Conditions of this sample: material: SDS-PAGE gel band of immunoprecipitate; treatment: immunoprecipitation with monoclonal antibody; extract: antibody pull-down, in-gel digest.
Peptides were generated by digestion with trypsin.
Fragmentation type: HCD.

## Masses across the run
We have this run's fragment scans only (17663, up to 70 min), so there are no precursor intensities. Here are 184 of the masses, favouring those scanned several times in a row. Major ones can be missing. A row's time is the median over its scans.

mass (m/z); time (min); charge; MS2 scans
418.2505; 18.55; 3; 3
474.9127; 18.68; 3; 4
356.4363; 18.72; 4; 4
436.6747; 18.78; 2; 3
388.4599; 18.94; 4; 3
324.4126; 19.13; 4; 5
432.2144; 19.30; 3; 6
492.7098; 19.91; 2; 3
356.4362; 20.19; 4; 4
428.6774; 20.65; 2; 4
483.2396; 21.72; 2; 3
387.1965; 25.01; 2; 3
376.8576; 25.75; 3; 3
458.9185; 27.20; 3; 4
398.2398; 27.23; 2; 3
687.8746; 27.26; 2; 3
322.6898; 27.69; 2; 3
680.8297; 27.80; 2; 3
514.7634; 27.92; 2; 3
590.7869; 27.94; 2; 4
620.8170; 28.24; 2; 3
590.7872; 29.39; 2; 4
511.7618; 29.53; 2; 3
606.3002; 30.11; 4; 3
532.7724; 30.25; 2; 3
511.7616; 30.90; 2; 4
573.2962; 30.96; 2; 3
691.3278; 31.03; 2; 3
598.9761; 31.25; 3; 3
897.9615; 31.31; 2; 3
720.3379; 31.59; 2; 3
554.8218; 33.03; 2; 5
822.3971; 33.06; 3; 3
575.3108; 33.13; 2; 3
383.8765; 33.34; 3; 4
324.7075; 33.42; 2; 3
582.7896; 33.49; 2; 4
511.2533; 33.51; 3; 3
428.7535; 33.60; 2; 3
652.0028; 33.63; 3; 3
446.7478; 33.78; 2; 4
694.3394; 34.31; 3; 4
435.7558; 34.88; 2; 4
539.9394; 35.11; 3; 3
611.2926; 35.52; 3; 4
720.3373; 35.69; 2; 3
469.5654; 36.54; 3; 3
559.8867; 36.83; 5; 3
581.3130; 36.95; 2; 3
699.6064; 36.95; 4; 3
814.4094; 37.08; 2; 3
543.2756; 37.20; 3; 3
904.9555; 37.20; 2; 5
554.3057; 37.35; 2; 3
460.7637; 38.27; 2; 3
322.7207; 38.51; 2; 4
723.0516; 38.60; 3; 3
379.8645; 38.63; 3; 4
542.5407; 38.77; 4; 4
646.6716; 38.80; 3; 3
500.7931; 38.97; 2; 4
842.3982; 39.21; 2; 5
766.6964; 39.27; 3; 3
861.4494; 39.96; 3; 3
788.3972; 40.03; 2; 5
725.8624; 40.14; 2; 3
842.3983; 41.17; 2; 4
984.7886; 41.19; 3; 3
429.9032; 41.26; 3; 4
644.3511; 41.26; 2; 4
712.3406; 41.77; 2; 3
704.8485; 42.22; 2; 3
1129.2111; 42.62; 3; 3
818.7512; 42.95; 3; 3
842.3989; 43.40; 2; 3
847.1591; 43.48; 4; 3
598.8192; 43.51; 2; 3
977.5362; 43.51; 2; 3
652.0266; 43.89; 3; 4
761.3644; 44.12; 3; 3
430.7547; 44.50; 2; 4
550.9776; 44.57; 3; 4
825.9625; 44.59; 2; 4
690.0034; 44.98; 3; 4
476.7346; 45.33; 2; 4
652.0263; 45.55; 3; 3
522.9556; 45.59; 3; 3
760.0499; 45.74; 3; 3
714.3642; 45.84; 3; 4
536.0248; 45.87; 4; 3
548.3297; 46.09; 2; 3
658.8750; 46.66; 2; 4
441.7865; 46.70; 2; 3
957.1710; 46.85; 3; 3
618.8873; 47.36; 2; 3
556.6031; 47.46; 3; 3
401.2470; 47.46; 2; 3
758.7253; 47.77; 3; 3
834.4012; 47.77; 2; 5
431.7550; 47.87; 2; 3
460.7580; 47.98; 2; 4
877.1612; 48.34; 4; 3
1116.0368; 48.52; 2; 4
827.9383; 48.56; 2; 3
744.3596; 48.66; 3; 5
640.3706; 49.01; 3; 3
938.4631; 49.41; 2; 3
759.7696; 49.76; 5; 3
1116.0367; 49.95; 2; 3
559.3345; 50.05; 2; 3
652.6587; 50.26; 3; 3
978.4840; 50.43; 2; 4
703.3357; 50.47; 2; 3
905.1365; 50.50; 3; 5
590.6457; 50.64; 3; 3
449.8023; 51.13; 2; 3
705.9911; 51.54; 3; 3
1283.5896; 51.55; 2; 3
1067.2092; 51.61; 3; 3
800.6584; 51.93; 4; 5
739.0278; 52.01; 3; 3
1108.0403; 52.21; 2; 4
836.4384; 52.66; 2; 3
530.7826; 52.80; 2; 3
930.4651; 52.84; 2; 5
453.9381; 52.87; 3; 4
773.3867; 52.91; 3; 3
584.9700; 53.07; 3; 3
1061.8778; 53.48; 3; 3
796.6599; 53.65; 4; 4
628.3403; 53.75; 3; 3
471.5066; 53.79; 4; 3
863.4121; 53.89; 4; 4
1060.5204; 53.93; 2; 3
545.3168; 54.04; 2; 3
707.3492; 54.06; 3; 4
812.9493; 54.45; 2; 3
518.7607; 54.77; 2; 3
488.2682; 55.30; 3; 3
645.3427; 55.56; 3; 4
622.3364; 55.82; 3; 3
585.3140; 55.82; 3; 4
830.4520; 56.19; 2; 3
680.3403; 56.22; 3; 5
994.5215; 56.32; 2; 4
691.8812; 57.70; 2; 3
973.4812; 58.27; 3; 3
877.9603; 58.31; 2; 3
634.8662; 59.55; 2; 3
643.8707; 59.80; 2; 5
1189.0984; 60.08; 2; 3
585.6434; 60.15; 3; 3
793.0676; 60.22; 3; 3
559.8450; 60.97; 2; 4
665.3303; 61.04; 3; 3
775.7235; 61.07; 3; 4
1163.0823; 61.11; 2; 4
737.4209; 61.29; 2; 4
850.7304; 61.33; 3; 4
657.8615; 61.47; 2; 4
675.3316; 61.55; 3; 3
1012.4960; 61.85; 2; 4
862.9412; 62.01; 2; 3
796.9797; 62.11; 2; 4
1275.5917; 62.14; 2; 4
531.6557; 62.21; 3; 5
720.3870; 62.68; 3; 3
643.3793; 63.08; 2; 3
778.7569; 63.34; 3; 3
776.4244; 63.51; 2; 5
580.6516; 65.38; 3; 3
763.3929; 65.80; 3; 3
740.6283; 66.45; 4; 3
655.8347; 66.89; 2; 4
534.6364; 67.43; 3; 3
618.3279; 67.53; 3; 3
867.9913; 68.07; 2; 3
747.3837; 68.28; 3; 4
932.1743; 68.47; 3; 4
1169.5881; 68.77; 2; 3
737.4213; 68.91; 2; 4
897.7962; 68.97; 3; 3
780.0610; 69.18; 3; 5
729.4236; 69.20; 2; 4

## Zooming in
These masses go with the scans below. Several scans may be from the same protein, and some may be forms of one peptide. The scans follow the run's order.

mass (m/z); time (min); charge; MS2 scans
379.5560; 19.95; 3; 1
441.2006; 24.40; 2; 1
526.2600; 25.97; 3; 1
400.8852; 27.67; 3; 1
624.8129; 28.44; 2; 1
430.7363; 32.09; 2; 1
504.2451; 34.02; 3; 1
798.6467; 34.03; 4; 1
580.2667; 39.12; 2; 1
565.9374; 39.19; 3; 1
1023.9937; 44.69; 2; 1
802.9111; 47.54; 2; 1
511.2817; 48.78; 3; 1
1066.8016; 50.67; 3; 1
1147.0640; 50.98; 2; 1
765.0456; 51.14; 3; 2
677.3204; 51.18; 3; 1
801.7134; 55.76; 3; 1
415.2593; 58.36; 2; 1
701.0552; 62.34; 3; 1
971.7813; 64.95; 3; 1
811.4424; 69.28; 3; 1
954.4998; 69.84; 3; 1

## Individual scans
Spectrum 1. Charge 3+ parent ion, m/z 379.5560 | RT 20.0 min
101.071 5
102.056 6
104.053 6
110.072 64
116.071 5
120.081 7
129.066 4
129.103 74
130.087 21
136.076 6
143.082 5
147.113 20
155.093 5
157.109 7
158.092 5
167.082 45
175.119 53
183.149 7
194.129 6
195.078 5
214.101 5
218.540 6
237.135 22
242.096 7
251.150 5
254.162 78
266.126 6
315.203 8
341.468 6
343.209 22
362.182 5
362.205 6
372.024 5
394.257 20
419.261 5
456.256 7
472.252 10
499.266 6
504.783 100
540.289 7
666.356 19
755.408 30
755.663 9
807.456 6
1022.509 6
Peak annotations: 175.119 [y1+ +R], 343.209 [y3+ +PA], 472.252 [y4+ +E], 755.408 [y7+ +PSV], 456.256 [y8++ +R], 504.783 [y9++ +P], 157.109 [y1-H2O+], 158.092 [y1-NH3+], 666.356 [int PRPSVE], 102.056 [immonium E]
Call: KPRPSVEPAR, 99%
Protein: Chromosome transmission fidelity protein 18 homolog (CHTF18, Q8WVB6, Homo sapiens)

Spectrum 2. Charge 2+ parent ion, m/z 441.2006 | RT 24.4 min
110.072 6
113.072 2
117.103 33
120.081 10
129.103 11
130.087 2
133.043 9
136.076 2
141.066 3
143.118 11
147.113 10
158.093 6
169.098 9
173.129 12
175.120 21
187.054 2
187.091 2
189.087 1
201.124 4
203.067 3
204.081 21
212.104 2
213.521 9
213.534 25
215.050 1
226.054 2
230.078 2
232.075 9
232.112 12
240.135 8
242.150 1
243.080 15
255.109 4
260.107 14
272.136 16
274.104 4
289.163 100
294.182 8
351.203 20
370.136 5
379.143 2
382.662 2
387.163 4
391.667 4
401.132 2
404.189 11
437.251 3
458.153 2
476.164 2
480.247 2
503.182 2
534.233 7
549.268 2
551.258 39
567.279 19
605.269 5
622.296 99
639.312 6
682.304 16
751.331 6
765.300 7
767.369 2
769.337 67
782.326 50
Peak annotations: 175.120 [y1+ +R], 289.163 [y2+ +N], 404.189 [y3+ +D], 551.258 [y4+ +F], 622.296 [y5+ +A], 782.326 [y6+ +C[Carbamidomethyl]], 391.667 [y6++], 260.107 [b2+ +VC[Carbamidomethyl]], 158.093 [y1-NH3+], 272.136 [y2-NH3+], 387.163 [y3-NH3+], 534.233 [y4-NH3+], 605.269 [y5-NH3+], 765.300 [y6-NH3+], 382.662 [y6-H2O++], 232.112 [a2+], 204.081 [int C[Carbamidomethyl]A-CO], 230.078 [int DN], 232.075 [int C[Carbamidomethyl]A], 379.143 [int C[Carbamidomethyl]AF], 120.081 [immonium F], 133.043 [immonium C(cam)]
Call: VC[Carbamidomethyl]AFDNR, 99%
Protein: GTPase IMAP family member 1 (GIMAP1, Q8WWP7, Homo sapiens)

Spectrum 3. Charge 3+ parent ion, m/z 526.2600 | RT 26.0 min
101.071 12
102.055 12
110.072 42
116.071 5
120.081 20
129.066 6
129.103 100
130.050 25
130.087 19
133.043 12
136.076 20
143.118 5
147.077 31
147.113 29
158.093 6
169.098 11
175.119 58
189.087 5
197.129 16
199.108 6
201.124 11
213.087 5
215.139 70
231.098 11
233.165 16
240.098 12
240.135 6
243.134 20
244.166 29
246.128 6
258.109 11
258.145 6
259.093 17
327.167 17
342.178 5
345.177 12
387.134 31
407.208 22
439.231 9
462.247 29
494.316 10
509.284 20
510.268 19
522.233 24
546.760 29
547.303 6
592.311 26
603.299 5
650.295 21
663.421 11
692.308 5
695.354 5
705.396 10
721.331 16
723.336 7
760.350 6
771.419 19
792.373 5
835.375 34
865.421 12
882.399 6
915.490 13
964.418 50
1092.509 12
Peak annotations: 175.119 [y1+ +R], 407.208 [y3+ +TM], 522.233 [y4+ +D], 650.295 [y5+ +Q], 721.331 [y6+ +A], 835.375 [y7+ +N], 964.418 [y8+ +E], 1092.509 [y9+ +K], 546.760 [y9++], 603.299 [y10++ +I], 243.134 [b2+ +LE], 158.093 [y1-NH3+], 723.336 [y12-H2O++], 215.139 [a2+], 101.071 [immonium Q], 102.055 [immonium E]
Call: LEEIKENAQDTMR, 99%
Protein: Torsin-1A-interacting protein 2 (TOR1AIP2, Q8NFQ8, Homo sapiens)

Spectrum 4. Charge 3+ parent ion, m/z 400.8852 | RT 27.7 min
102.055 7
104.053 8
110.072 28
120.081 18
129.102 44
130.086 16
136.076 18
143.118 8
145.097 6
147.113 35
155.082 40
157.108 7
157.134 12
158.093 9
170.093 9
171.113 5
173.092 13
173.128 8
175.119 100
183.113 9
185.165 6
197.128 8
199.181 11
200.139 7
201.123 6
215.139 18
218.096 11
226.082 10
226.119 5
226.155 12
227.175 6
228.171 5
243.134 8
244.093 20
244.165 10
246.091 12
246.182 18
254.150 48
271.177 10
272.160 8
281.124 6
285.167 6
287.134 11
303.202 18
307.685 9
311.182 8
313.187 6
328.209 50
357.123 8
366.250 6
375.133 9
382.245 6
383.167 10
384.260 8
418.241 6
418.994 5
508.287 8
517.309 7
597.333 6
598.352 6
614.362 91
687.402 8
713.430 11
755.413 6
Peak annotations: 175.119 [y1+ +R], 418.241 [y3+ +KD], 517.309 [y4+ +V], 614.362 [y5+ +P], 307.685 [y5++], 713.430 [y6+ +V], 243.134 [b2+ +IE], 157.108 [y1-H2O+], 158.093 [y1-NH3+], 597.333 [y5-NH3+], 215.139 [a2+], 357.123 [int ENM-H2O], 375.133 [int ENM], 102.055 [immonium E], 104.053 [immonium M]
Call: IENMVPVKDR, 99%
Protein: Cytochrome c oxidase assembly protein COX11, mitochondrial (COX11, Q9Y6N1, Homo sapiens)

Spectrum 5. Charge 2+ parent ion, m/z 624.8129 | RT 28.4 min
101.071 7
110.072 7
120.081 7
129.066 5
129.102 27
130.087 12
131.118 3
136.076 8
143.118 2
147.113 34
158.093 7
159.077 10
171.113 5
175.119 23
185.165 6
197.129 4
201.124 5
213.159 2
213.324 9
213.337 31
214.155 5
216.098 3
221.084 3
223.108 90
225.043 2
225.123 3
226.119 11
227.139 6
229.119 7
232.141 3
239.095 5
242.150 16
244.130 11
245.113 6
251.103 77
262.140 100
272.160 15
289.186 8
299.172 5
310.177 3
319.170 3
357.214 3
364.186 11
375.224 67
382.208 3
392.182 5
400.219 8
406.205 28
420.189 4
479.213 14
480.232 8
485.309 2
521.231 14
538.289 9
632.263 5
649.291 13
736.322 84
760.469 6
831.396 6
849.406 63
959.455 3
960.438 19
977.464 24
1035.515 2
Peak annotations: 175.119 [y1+ +R], 232.141 [y2+ +G], 319.170 [y3+ +S], 406.205 [y4+ +S], 849.406 [y8+], 977.464 [y9+ +Q], 171.113 [b2+ +VA], 272.160 [b3+ +T], 400.219 [b4+ +Q], 158.093 [y1-NH3+], 831.396 [y8-H2O+], 959.455 [y9-H2O+], 960.438 [y9-NH3+], 480.232 [y9-H2O++], 382.208 [b4-H2O+], 143.118 [a2+], 101.071 [immonium Q]
Call: VATQEKEGSSGR, 99%
Protein: Integral membrane protein 2A (ITM2A, O43736, Homo sapiens)

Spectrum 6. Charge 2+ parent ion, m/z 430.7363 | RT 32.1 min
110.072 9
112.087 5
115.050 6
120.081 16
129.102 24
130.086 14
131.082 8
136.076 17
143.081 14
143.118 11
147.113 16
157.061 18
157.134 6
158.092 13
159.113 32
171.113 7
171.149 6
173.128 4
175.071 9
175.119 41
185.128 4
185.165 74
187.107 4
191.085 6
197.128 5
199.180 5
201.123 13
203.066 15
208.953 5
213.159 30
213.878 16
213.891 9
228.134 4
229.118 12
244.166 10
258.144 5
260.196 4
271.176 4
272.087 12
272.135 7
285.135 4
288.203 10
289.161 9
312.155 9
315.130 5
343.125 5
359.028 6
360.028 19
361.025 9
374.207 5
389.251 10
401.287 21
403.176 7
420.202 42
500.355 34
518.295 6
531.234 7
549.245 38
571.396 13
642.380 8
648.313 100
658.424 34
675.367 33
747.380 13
Peak annotations: 175.119 [y1+ +R], 289.161 [y3+ +GG], 420.202 [y4+ +M], 549.245 [y5+ +E], 648.313 [y6+ +V], 747.380 [y7+ +V], 213.159 [b2+ +LV], 158.092 [y1-NH3+], 272.135 [y3-NH3+], 403.176 [y4-NH3+], 531.234 [y5-H2O+], 185.165 [a2+], 112.087 [immonium R-NH3]
Call: LVVEMGGR, 99%
Protein: Large ribosomal subunit protein uL16m (MRPL16, Q9NX20, Homo sapiens)

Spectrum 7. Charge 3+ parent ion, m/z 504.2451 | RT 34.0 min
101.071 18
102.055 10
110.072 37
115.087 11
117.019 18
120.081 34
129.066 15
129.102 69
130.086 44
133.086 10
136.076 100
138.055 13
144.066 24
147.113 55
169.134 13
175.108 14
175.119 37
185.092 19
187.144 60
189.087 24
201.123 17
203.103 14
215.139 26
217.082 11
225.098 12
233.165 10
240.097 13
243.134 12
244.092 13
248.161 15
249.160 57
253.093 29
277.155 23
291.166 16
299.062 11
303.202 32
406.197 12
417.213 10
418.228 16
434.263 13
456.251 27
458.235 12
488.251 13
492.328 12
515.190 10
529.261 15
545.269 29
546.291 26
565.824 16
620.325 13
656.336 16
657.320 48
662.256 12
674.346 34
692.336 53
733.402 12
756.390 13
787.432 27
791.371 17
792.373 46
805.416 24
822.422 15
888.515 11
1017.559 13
Peak annotations: 147.113 [y1+ +K], 303.202 [y3+ +GV], 418.228 [y4+ +D], 546.291 [y5+ +Q], 674.346 [y6+ +Q], 787.432 [y7+ +L], 277.155 [b2+ +YL], 406.197 [b3+ +E], 129.102 [y1-H2O+], 130.086 [y1-NH3+], 529.261 [y5-NH3+], 656.336 [y6-H2O+], 657.320 [y6-NH3+], 249.160 [a2+], 101.071 [immonium Q], 102.055 [immonium E], 136.076 [immonium Y]
Call: YLEC[Carbamidomethyl]SALQQDGVK, 99%
Protein: Rho-related GTP-binding protein RhoG (RHOG, P84095, Homo sapiens)

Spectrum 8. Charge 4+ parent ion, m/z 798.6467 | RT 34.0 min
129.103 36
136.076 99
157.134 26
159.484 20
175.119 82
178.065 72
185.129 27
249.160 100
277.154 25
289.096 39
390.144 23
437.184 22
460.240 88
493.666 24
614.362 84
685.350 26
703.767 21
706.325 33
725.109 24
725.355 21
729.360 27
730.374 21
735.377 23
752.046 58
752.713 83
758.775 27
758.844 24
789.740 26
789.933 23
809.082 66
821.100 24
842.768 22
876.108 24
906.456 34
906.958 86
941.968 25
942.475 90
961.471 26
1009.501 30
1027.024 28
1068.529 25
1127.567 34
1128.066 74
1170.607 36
Peak annotations: 175.119 [y1+ +R], 614.362 [y5+], 730.374 [y12++], 906.456 [y16++], 941.968 [y17++ +A], 1027.024 [y19++ +AV], 1127.567 [y22++ +GGS], 752.046 [y22+++], 789.740 [y23+++ +L], 876.108 [y26+++ +TTG], 729.360 [y28++++ +C[Carbamidomethyl]Q], 277.154 [b2+ +LY], 437.184 [b3+ +C[Carbamidomethyl]], 249.160 [a2+], 390.144 [int C[Carbamidomethyl]QT], 136.076 [immonium Y], 906.958 [y16++ 13C], 942.475 [y17++ 13C], 1128.066 [y22++ 13C]
Call: LYC[Carbamidomethyl]QTTGLGGSAVAGHASDKIENM[Oxidation]VPVKDR picked at isotope +1, 90%
Protein: Cytochrome c oxidase assembly protein COX11, mitochondrial (COX11, Q9Y6N1, Homo sapiens)

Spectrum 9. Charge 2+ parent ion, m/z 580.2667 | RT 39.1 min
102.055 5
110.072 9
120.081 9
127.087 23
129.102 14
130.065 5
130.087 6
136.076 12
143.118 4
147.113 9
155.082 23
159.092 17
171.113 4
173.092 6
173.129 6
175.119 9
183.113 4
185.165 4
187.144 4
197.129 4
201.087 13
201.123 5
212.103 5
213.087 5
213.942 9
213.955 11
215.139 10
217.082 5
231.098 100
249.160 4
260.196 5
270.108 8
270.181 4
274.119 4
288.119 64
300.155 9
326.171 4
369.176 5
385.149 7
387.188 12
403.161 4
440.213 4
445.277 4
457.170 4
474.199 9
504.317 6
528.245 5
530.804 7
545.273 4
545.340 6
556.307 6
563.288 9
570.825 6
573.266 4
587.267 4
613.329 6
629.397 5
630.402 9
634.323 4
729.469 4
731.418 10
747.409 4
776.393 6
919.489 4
Peak annotations: 231.098 [y2+ +PD], 288.119 [y3+ +G], 387.188 [y4+ +V], 587.267 [y6+ +AE], 274.119 [b2+ +WS], 403.161 [b3+ +E], 474.199 [b4+ +A], 573.266 [b5+ +V], 213.087 [y2-H2O+], 270.108 [y3-H2O+], 369.176 [y4-H2O+], 385.149 [b3-H2O+], 545.273 [a5+], 127.087 [int GP-CO], 143.118 [int AV-CO], 155.082 [int GP], 171.113 [int AV], 173.092 [int EA-CO], 201.087 [int EA], 217.082 [int SE], 300.155 [int EAV], 102.055 [immonium E], 159.092 [immonium W]
Call: WSEAVAEVGPD, 99%
Protein: GTPase IMAP family member 1 (GIMAP1, Q8WWP7, Homo sapiens)

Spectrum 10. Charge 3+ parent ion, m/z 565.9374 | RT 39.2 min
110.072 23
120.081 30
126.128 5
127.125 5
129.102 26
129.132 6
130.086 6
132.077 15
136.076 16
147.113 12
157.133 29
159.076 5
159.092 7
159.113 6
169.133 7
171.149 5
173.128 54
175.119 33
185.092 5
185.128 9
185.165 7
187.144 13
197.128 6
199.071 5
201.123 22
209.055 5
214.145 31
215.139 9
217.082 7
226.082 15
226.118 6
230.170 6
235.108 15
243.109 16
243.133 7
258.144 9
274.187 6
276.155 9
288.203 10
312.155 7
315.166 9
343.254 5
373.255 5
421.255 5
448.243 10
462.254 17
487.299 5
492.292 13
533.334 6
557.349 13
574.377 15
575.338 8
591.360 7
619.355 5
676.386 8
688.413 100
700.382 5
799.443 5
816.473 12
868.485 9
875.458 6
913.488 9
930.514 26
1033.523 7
Peak annotations: 147.113 [y1+ +K], 276.155 [y2+ +E], 462.254 [y4+ +SV], 575.338 [y5+ +I], 676.386 [y6+ +T], 185.128 [b2+ +AL], 129.102 [y1-H2O+], 130.086 [y1-NH3+], 258.144 [y2-H2O+], 157.133 [a2+]
Call: ALDTLEDDM[Oxidation]TISVEK, 90%
Protein: Squalene synthase (FDFT1, P37268, Homo sapiens)
Apparently also in the isolation window: SINQPVAFVR, charge 2, m/z 565.82; its peaks: 175.119 [y1+], 201.123 [b2+], 274.187 [y2+], 315.166 [b3+], 421.255 [y3+], 492.292 [y4+], 591.360 [y5+], 688.413 [y6+], 816.473 [y7+], 930.514 [y8+]

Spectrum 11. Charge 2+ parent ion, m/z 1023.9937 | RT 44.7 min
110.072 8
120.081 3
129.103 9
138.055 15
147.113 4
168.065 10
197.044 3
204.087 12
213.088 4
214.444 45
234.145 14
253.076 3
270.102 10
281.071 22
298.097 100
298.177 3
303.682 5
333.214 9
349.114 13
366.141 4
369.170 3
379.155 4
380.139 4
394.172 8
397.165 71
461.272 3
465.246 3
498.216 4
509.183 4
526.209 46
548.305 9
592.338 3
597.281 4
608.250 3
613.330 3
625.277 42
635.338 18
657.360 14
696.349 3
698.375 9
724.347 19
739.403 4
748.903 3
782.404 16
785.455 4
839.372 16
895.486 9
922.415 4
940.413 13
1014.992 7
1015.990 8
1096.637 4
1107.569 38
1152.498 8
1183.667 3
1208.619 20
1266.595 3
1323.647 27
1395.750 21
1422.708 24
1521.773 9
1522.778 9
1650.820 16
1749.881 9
Peak annotations: 147.113 [y1+ +K], 234.145 [y2+ +S], 333.214 [y3+ +V], 461.272 [y4+ +Q], 548.305 [y5+ +S], 635.338 [y6+ +S], 782.404 [y7+ +F], 895.486 [y8+ +I], 1107.569 [y10+ +PD], 1208.619 [y11+ +T], 1323.647 [y12+ +D], 1422.708 [y13+ +V], 1521.773 [y14+ +V], 1650.820 [y15+ +E], 1749.881 [y16+ +V], 298.097 [b2+ +C[Carbamidomethyl]H], 397.165 [b3+ +V], 526.209 [b4+ +E], 625.277 [b5+ +V], 724.347 [b6+ +V], 839.372 [b7+ +D], 940.413 [b8+ +T], 1152.498 [b10+ +PD], 129.103 [y1-H2O+], 379.155 [b3-H2O+], 922.415 [b8-H2O+], 270.102 [a2+], 369.170 [a3+], 498.216 [a4+], 597.281 [a5+], 696.349 [a6+], 1014.992 [prec-H2O++], 213.088 [int PD], 465.246 [int HVEV], 110.072 [immonium H], 120.081 [immonium F], 1522.778 [y14+ 13C]
Call: C[Carbamidomethyl]HVEVVDTPDIFSSQVSK, 99%
Protein: GTPase IMAP family member 1 (GIMAP1, Q8WWP7, Homo sapiens)

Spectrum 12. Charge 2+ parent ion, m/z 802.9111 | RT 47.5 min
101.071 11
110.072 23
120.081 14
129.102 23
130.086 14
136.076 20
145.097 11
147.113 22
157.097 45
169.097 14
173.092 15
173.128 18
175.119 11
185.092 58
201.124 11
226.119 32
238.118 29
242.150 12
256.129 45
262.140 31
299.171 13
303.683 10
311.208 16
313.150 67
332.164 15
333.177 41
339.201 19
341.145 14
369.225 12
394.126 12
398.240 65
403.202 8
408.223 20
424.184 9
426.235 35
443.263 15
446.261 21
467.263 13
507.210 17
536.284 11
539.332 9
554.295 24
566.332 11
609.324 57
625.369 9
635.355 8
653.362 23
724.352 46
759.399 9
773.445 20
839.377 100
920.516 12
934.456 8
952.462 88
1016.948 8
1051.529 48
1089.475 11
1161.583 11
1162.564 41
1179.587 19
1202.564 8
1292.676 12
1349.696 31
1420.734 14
Peak annotations: no assignments
Call: unassigned

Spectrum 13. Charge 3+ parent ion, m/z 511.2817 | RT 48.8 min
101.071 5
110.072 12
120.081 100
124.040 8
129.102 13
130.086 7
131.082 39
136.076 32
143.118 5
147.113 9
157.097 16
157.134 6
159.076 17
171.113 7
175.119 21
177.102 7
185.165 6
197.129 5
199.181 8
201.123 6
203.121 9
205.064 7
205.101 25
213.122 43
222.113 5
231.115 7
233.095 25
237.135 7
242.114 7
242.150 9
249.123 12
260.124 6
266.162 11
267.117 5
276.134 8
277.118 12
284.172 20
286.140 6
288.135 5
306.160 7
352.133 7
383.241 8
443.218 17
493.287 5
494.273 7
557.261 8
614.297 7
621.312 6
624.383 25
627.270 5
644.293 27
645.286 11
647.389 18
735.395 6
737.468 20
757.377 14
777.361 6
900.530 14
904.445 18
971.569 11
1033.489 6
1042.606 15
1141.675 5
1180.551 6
Peak annotations: 147.113 [y1+ +K], 284.172 [y2+ +H], 383.241 [y3+ +V], 624.383 [y5+ +IQ], 737.468 [y6+ +L], 900.530 [y7+ +Y], 971.569 [y8+ +A], 1042.606 [y9+ +A], 1141.675 [y10+ +V], 159.076 [b2+ +SA], 260.124 [b3+ +T], 129.102 [y1-H2O+], 130.086 [y1-NH3+], 266.162 [y2-H2O+], 493.287 [y4-H2O+], 494.273 [y4-NH3+], 242.114 [b3-H2O+], 614.297 [b7-H2O+], 777.361 [b8-H2O+], 131.082 [a2+], 242.150 [int VAA], 101.071 [immonium Q], 110.072 [immonium H], 136.076 [immonium Y]
Call: SATMVAAYLIQVHK, 99%
Protein: Phosphatidylglycerophosphatase and protein-tyrosine phosphatase 1 (PTPMT1, Q8WUK0, Homo sapiens)

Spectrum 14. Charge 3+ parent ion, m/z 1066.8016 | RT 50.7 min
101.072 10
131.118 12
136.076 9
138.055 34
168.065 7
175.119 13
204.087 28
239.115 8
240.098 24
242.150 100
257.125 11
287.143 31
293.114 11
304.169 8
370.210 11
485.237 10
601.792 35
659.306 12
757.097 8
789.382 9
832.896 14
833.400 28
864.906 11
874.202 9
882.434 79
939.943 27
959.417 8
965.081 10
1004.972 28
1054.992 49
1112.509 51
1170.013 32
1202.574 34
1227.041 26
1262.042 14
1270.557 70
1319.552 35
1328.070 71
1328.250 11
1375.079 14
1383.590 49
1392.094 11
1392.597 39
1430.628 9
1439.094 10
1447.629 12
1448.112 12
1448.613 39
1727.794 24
Peak annotations: no assignments
Call: no confident match

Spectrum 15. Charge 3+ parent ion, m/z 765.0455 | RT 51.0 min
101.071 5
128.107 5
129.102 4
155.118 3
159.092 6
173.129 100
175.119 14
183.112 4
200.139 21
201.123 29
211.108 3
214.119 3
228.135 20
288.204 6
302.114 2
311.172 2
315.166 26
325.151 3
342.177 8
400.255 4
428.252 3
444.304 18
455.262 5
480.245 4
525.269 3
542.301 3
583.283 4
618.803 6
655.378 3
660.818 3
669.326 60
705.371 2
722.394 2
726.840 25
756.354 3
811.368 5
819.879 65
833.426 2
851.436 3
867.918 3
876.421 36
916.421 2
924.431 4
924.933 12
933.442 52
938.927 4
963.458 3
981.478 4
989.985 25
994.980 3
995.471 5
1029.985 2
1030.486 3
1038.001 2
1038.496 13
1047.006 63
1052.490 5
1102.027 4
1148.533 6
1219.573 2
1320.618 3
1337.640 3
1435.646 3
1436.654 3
Peak annotations: 175.119 [y1+ +R], 288.204 [y2+ +L], 444.304 [y3+ +R], 722.394 [y5+ +YD], 851.436 [y6+ +E], 583.283 [y9++ +GQE], 618.803 [y10++ +A], 1337.640 [y11+ +T], 669.326 [y11++], 726.840 [y12++ +D], 819.879 [y13++ +W], 876.421 [y14++ +L], 933.442 [y15++ +N], 989.985 [y16++ +L], 1047.006 [y17++ +N], 201.123 [b2+ +TV], 315.166 [b3+ +N], 428.252 [b4+ +L], 655.378 [b6+ +NL], 705.371 [y5-NH3+], 833.426 [y6-H2O+], 963.458 [y7-NH3+], 1148.533 [y9-NH3+], 1219.573 [y10-NH3+], 1320.618 [y11-NH3+], 660.818 [y11-NH3++], 1435.646 [y12-NH3+], 811.368 [y13-NH3++], 924.431 [y15-H2O++], 924.933 [y15-NH3++], 981.478 [y16-NH3++], 1038.001 [y17-H2O++], 1038.496 [y17-NH3++], 183.112 [b2-H2O+], 525.269 [b5-NH3+], 173.129 [a2+], 400.255 [a4+], 200.139 [int NL-CO], 214.119 [int VN], 228.135 [int NL], 302.114 [int WD], 342.177 [int NLN], 455.262 [int NLNL], 101.071 [immonium Q], 159.092 [immonium W], 1436.654 [y12-NH3+ 13C]
Call: TVNLNLWDTAGQEEYDRLR, 99%
Protein: Rho-related GTP-binding protein RhoG (RHOG, P84095, Homo sapiens)

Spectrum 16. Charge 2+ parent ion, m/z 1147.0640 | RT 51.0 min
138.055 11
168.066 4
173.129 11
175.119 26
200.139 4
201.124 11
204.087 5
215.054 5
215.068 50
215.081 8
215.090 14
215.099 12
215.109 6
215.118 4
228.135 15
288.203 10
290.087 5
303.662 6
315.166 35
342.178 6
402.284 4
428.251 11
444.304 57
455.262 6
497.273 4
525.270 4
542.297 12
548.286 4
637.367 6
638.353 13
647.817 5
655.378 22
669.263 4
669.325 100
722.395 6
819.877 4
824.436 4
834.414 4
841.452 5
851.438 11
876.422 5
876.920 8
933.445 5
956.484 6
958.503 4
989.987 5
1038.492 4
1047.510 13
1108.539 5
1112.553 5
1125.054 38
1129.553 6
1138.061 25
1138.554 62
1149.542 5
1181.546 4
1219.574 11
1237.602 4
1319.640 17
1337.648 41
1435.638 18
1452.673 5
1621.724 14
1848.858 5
Same neutral mass as scan 15, in a different charge state and at about the same time. The peaks in common include that scan's y5+, y6+, y11+, y11++, y13++, y14++, y15++ and y16++.
Peak annotations: 175.119 [y1+ +R], 288.203 [y2+ +L], 444.304 [y3+ +R], 722.395 [y5+ +YD], 851.438 [y6+ +E], 1108.539 [y8+ +QE], 1337.648 [y11+ +TAG], 669.325 [y11++], 1452.673 [y12+ +D], 819.877 [y13++ +W], 876.422 [y14++ +L], 933.445 [y15++ +N], 989.987 [y16++ +L], 201.124 [b2+ +TV], 315.166 [b3+ +N], 428.251 [b4+ +L], 542.297 [b5+ +N], 655.378 [b6+ +L], 841.452 [b7+ +W], 956.484 [b8+ +D], 834.414 [y6-NH3+], 1219.574 [y10-NH3+], 1319.640 [y11-H2O+], 1435.638 [y12-NH3+], 1621.724 [y13-NH3+], 1848.858 [y15-NH3+], 1038.492 [y17-NH3++], 525.270 [b5-NH3+], 637.367 [b6-H2O+], 638.353 [b6-NH3+], 824.436 [b7-NH3+], 173.129 [a2+], 1138.061 [prec-H2O++], 1138.554 [prec-NH3++], 200.139 [int NL-CO], 228.135 [int NL], 342.178 [int NLN], 455.262 [int NLNL], 548.286 [int YDRL], 876.920 [y14++ 13C]
Call: TVNLNLWDTAGQEEYDRLR, 99%
Protein: Rho-related GTP-binding protein RhoG (RHOG, P84095, Homo sapiens)

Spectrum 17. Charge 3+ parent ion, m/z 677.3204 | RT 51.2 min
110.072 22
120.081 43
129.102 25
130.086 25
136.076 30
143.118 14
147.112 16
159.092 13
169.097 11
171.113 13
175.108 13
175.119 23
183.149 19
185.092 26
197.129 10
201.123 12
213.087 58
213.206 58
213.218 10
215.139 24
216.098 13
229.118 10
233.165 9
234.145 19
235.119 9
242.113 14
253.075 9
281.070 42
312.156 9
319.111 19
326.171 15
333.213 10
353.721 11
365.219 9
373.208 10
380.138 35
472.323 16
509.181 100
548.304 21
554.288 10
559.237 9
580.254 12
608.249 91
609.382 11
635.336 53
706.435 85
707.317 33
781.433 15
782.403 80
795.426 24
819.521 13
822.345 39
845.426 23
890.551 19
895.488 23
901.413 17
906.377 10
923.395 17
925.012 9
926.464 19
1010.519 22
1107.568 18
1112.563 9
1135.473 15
Relative to scan 11, the neutral mass is about 17.03 Da lighter. Shared peaks include scan 11's y1+, y2+, y3+, y5+, y6+, y7+, y8+ and y10+. Moved by the same mass: scan 11's b2+ to 281.070, b3+ to 380.138, b4+ to 509.181, b5+ to 608.249, b6+ to 707.317.
Peak annotations: 147.112 [y1+ +K], 234.145 [y2+ +S], 333.213 [y3+ +V], 548.304 [y5+ +SQ], 635.336 [y6+ +S], 782.403 [y7+ +F], 895.488 [y8+ +I], 1010.519 [y9+ +D], 1107.568 [y10+ +P], 554.288 [y10++], 281.070 [b2+ +C[Pyro-carbamidomethyl]H], 380.138 [b3+ +V], 509.181 [b4+ +E], 608.249 [b5+ +V], 707.317 [b6+ +V], 822.345 [b7+ +D], 923.395 [b8+ +T], 1135.473 [b10+ +PD], 129.102 [y1-H2O+], 130.086 [y1-NH3+], 559.237 [b10-H2O++], 253.075 [a2+], 580.254 [a5+], 185.092 [int PD-CO], 201.123 [int VE-CO], 213.087 [int PD], 216.098 [int SQ], 229.118 [int VE], 326.171 [int PDI], 110.072 [immonium H], 120.081 [immonium F]
Call: C[Pyro-carbamidomethyl]HVEVVDTPDIFSSQVSK, 75%
Protein: GTPase IMAP family member 1 (GIMAP1, Q8WWP7, Homo sapiens), if the peptide is right

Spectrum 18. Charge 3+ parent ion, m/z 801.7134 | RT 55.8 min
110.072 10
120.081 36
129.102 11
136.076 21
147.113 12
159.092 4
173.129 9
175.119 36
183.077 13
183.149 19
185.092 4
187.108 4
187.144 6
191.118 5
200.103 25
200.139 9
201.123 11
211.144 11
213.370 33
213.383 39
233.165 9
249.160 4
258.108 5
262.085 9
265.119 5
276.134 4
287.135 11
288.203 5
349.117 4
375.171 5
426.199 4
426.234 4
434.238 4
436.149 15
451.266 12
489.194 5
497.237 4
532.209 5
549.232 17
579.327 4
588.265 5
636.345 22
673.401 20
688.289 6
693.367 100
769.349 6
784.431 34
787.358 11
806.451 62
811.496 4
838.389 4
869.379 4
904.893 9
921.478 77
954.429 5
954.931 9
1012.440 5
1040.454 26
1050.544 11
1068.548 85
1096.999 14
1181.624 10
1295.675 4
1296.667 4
Peak annotations: 175.119 [y1+ +R], 288.203 [y2+ +L], 451.266 [y3+ +Y], 579.327 [y4+ +Q], 636.345 [y5+ +G], 693.367 [y6+ +G], 806.451 [y7+ +L], 921.478 [y8+ +D], 1068.548 [y9+ +F], 1181.624 [y10+ +L], 1295.675 [y11+ +N], 200.103 [b2+ +AQ], 287.135 [b3+ +S], 688.289 [b7+], 787.358 [b8+ +V], 434.238 [y3-NH3+], 1050.544 [y9-H2O+], 183.077 [b2-NH3+], 769.349 [b8-H2O+], 187.108 [int VS], 262.085 [int M[Oxidation]N], 349.117 [int SM[Oxidation]N], 375.171 [int M[Oxidation]NL], 436.149 [int SSM[Oxidation]N], 120.081 [immonium F], 136.076 [immonium Y]
Call: AQSSQDAVSSM[Oxidation]NLFDLGGQYLR, 99%
Protein: Poly(U)-binding-splicing factor PUF60 (PUF60, Q9UHX1, Homo sapiens)

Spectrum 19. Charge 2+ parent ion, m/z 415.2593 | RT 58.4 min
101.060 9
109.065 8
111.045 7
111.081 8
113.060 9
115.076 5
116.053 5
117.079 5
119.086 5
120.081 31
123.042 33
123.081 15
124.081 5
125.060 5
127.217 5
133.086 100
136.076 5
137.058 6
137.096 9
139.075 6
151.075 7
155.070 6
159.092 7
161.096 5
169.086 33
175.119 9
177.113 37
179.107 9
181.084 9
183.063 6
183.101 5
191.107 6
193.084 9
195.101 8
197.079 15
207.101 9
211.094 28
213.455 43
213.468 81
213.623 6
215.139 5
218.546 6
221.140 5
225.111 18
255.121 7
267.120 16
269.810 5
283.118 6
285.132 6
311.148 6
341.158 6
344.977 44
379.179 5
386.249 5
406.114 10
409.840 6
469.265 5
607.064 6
Peak annotations: no assignments
Call: no peptide assigned

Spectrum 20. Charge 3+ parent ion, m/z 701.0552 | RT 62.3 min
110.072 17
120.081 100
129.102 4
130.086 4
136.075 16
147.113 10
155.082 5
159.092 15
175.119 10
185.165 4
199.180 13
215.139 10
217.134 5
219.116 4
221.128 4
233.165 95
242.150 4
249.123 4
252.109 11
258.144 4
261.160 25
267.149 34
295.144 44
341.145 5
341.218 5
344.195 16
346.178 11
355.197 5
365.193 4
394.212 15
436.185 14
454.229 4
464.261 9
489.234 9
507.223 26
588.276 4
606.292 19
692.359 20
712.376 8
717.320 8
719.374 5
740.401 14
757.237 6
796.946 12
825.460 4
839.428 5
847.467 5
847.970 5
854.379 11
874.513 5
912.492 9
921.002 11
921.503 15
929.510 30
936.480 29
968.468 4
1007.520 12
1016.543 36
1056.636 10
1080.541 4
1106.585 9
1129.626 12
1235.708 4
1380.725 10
Peak annotations: 147.113 [y1+ +K], 436.185 [y3+ +C[Carbamidomethyl]E], 507.223 [y4+ +A], 606.292 [y5+ +V], 719.374 [y6+ +L], 929.510 [y8+ +PL], 1016.543 [y9+ +S], 1129.626 [y10+ +I], 1380.725 [y13+ +GGH], 740.401 [y14++ +V], 796.946 [y15++ +L], 847.467 [y16++ +T], 921.002 [y17++ +F], 261.160 [b2+ +FI], 129.102 [y1-H2O+], 130.086 [y1-NH3+], 258.144 [y2-H2O+], 588.276 [y5-H2O+], 912.492 [y8-NH3+], 233.165 [a2+], 215.139 [int TL], 221.128 [int FT-CO], 249.123 [int FT], 252.109 [int GGH], 365.193 [int GGHI], 110.072 [immonium H], 120.081 [immonium F], 847.970 [y16++ 13C], 921.503 [y17++ 13C]
Call: FIFTLVGGHISPLLVAC[Carbamidomethyl]EK, 99%
Protein: 2-hydroxyacyl-CoA lyase 2 (ILVBL, A1L0T0, Homo sapiens)

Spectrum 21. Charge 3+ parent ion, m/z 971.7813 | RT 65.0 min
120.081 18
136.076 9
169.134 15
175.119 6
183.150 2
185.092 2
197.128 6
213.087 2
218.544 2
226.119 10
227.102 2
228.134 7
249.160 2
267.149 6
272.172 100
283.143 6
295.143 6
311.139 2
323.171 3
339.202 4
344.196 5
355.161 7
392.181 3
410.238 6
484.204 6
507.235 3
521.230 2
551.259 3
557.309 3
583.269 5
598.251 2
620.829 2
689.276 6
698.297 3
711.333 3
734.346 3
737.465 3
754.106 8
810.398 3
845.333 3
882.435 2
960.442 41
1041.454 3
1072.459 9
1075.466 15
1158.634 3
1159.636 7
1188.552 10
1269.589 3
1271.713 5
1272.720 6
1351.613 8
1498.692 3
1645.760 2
Peak annotations: 175.119 [y1+ +R], 272.172 [y2+ +P], 734.346 [y6+], 960.442 [y8+ +PE], 1075.466 [y9+ +D], 1188.552 [y10+ +I], 1351.613 [y11+ +Y], 1498.692 [y12+ +F], 1645.760 [y13+ +F], 228.134 [b2+ +LN], 711.333 [b6+], 810.398 [b7+ +V], 1072.459 [b9+ +DM[Oxidation]], 169.134 [int PV-CO], 185.092 [int DP-CO], 197.128 [int PV], 213.087 [int DP], 226.119 [int PQ], 227.102 [int PE], 267.149 [int FF-CO], 283.143 [int FY-CO], 295.143 [int FF], 311.139 [int FY], 344.196 [int PVF], 355.161 [int PQE], 392.181 [int YID], 484.204 [int PQEE], 583.269 [int PQEEV], 689.276 [int PEFAED], 698.297 [int PQEEVD], 120.081 [immonium F], 136.076 [immonium Y]
Call: LNPQEEVDM[Oxidation]PVFFYIDPEFAEDPR, 99%
Protein: Cytochrome c oxidase assembly protein COX11, mitochondrial (COX11, Q9Y6N1, Homo sapiens)

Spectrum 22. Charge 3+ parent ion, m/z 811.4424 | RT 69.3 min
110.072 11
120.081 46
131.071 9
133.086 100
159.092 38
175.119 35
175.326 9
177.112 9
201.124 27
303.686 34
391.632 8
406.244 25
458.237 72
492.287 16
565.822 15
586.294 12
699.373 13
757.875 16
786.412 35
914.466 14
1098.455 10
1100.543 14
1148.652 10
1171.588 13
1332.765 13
Peak annotations: 175.119 [y1+ +R], 458.237 [y4+ +PAD], 586.294 [y5+ +Q], 699.373 [y6+ +L], 786.412 [y7+ +S], 914.466 [y8+ +Q], 1100.543 [y9+ +W], 1171.588 [y10+ +A], 1148.652 [b11+], 1332.765 [b13+ +LA], 406.244 [b8-H2O++], 492.287 [b10-H2O++], 565.822 [b11-H2O++], 201.124 [int SL], 110.072 [immonium H], 120.081 [immonium F], 159.092 [immonium W]
Call: HPLPVITAATFLAWQSLQPADR, 90%
Protein: Transcription factor IIIB 50 kDa subunit (BRF2, Q9HAW0, Homo sapiens)

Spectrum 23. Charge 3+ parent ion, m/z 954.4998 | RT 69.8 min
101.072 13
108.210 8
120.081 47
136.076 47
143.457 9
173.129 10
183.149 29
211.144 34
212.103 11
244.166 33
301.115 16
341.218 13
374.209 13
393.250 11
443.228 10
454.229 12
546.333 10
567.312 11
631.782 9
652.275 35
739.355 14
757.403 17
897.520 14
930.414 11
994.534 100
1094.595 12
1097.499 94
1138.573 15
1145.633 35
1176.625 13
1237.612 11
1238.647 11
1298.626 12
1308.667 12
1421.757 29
Peak annotations: 1138.573 [y9+], 1308.667 [y11+ +AV], 1421.757 [y12+ +L], 994.534 [y17++], 1094.595 [y19++ +SI], 301.115 [b3+ +GDQ], 1176.625 [b21++], 341.218 [int NIL], 374.209 [int PLY], 454.229 [int DQPL], 567.312 [int PIENI], 101.072 [immonium Q], 120.081 [immonium F], 136.076 [immonium Y]
Call: GDQPLYSIPIENILAVEKLEEESFK, 90%
Protein: Ras GTPase-activating protein 3 (RASA3, Q14644, Homo sapiens)

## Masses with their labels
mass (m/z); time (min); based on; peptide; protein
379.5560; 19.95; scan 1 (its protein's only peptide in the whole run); KPRPSVEPAR; CHTF18 (rests on one peptide)
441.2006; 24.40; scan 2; VC[Carbamidomethyl]AFDNR; GIMAP1
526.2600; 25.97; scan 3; LEEIKENAQDTMR; TOR1AIP2
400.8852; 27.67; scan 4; IENMVPVKDR; COX11
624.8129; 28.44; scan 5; VATQEKEGSSGR; ITM2A
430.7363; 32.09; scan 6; LVVEMGGR; MRPL16
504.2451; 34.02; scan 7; YLEC[Carbamidomethyl]SALQQDGVK; RHOG
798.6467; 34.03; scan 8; LYC[Carbamidomethyl]QTTGLGGSAVAGHASDKIENM[Oxidation]VPVKDR picked at isotope +1; COX11
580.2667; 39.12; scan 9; WSEAVAEVGPD; GIMAP1
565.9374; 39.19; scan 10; ALDTLEDDM[Oxidation]TISVEK; FDFT1
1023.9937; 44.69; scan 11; C[Carbamidomethyl]HVEVVDTPDIFSSQVSK; GIMAP1
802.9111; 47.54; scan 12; unknown; -
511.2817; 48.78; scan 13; SATMVAAYLIQVHK; PTPMT1
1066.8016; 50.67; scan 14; unknown; -
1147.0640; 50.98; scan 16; TVNLNLWDTAGQEEYDRLR; RHOG
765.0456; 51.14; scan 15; TVNLNLWDTAGQEEYDRLR; RHOG
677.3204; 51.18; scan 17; C[Pyro-carbamidomethyl]HVEVVDTPDIFSSQVSK (uncertain); GIMAP1, if the peptide is right
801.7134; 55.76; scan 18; AQSSQDAVSSM[Oxidation]NLFDLGGQYLR; PUF60
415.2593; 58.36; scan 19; unknown; -
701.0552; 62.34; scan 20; FIFTLVGGHISPLLVAC[Carbamidomethyl]EK; ILVBL
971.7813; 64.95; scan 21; LNPQEEVDM[Oxidation]PVFFYIDPEFAEDPR; COX11
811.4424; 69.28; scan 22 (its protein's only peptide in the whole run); HPLPVITAATFLAWQSLQPADR; BRF2 (rests on one peptide)
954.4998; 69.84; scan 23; GDQPLYSIPIENILAVEKLEEESFK; RASA3

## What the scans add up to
- Scans 2, 9 and 11: 3 peptides of GTPase IMAP family member 1 (GIMAP1, Q8WWP7, Homo sapiens). These scans cover residues 76-93, 185-191 and 296-306 of its 306 residues. Scan 17 may belong here too.
- Scans 4, 8 and 21: 3 peptides of Cytochrome c oxidase assembly protein COX11, mitochondrial (COX11, Q9Y6N1, Homo sapiens). These scans cover residues 119-148 and 225-248 of its 276 residues.
- Scans 7, 15 and 16: 2 peptides of Rho-related GTP-binding protein RhoG (RHOG, P84095, Homo sapiens). These scans cover residues 50-68 and 154-166 of its 191 residues.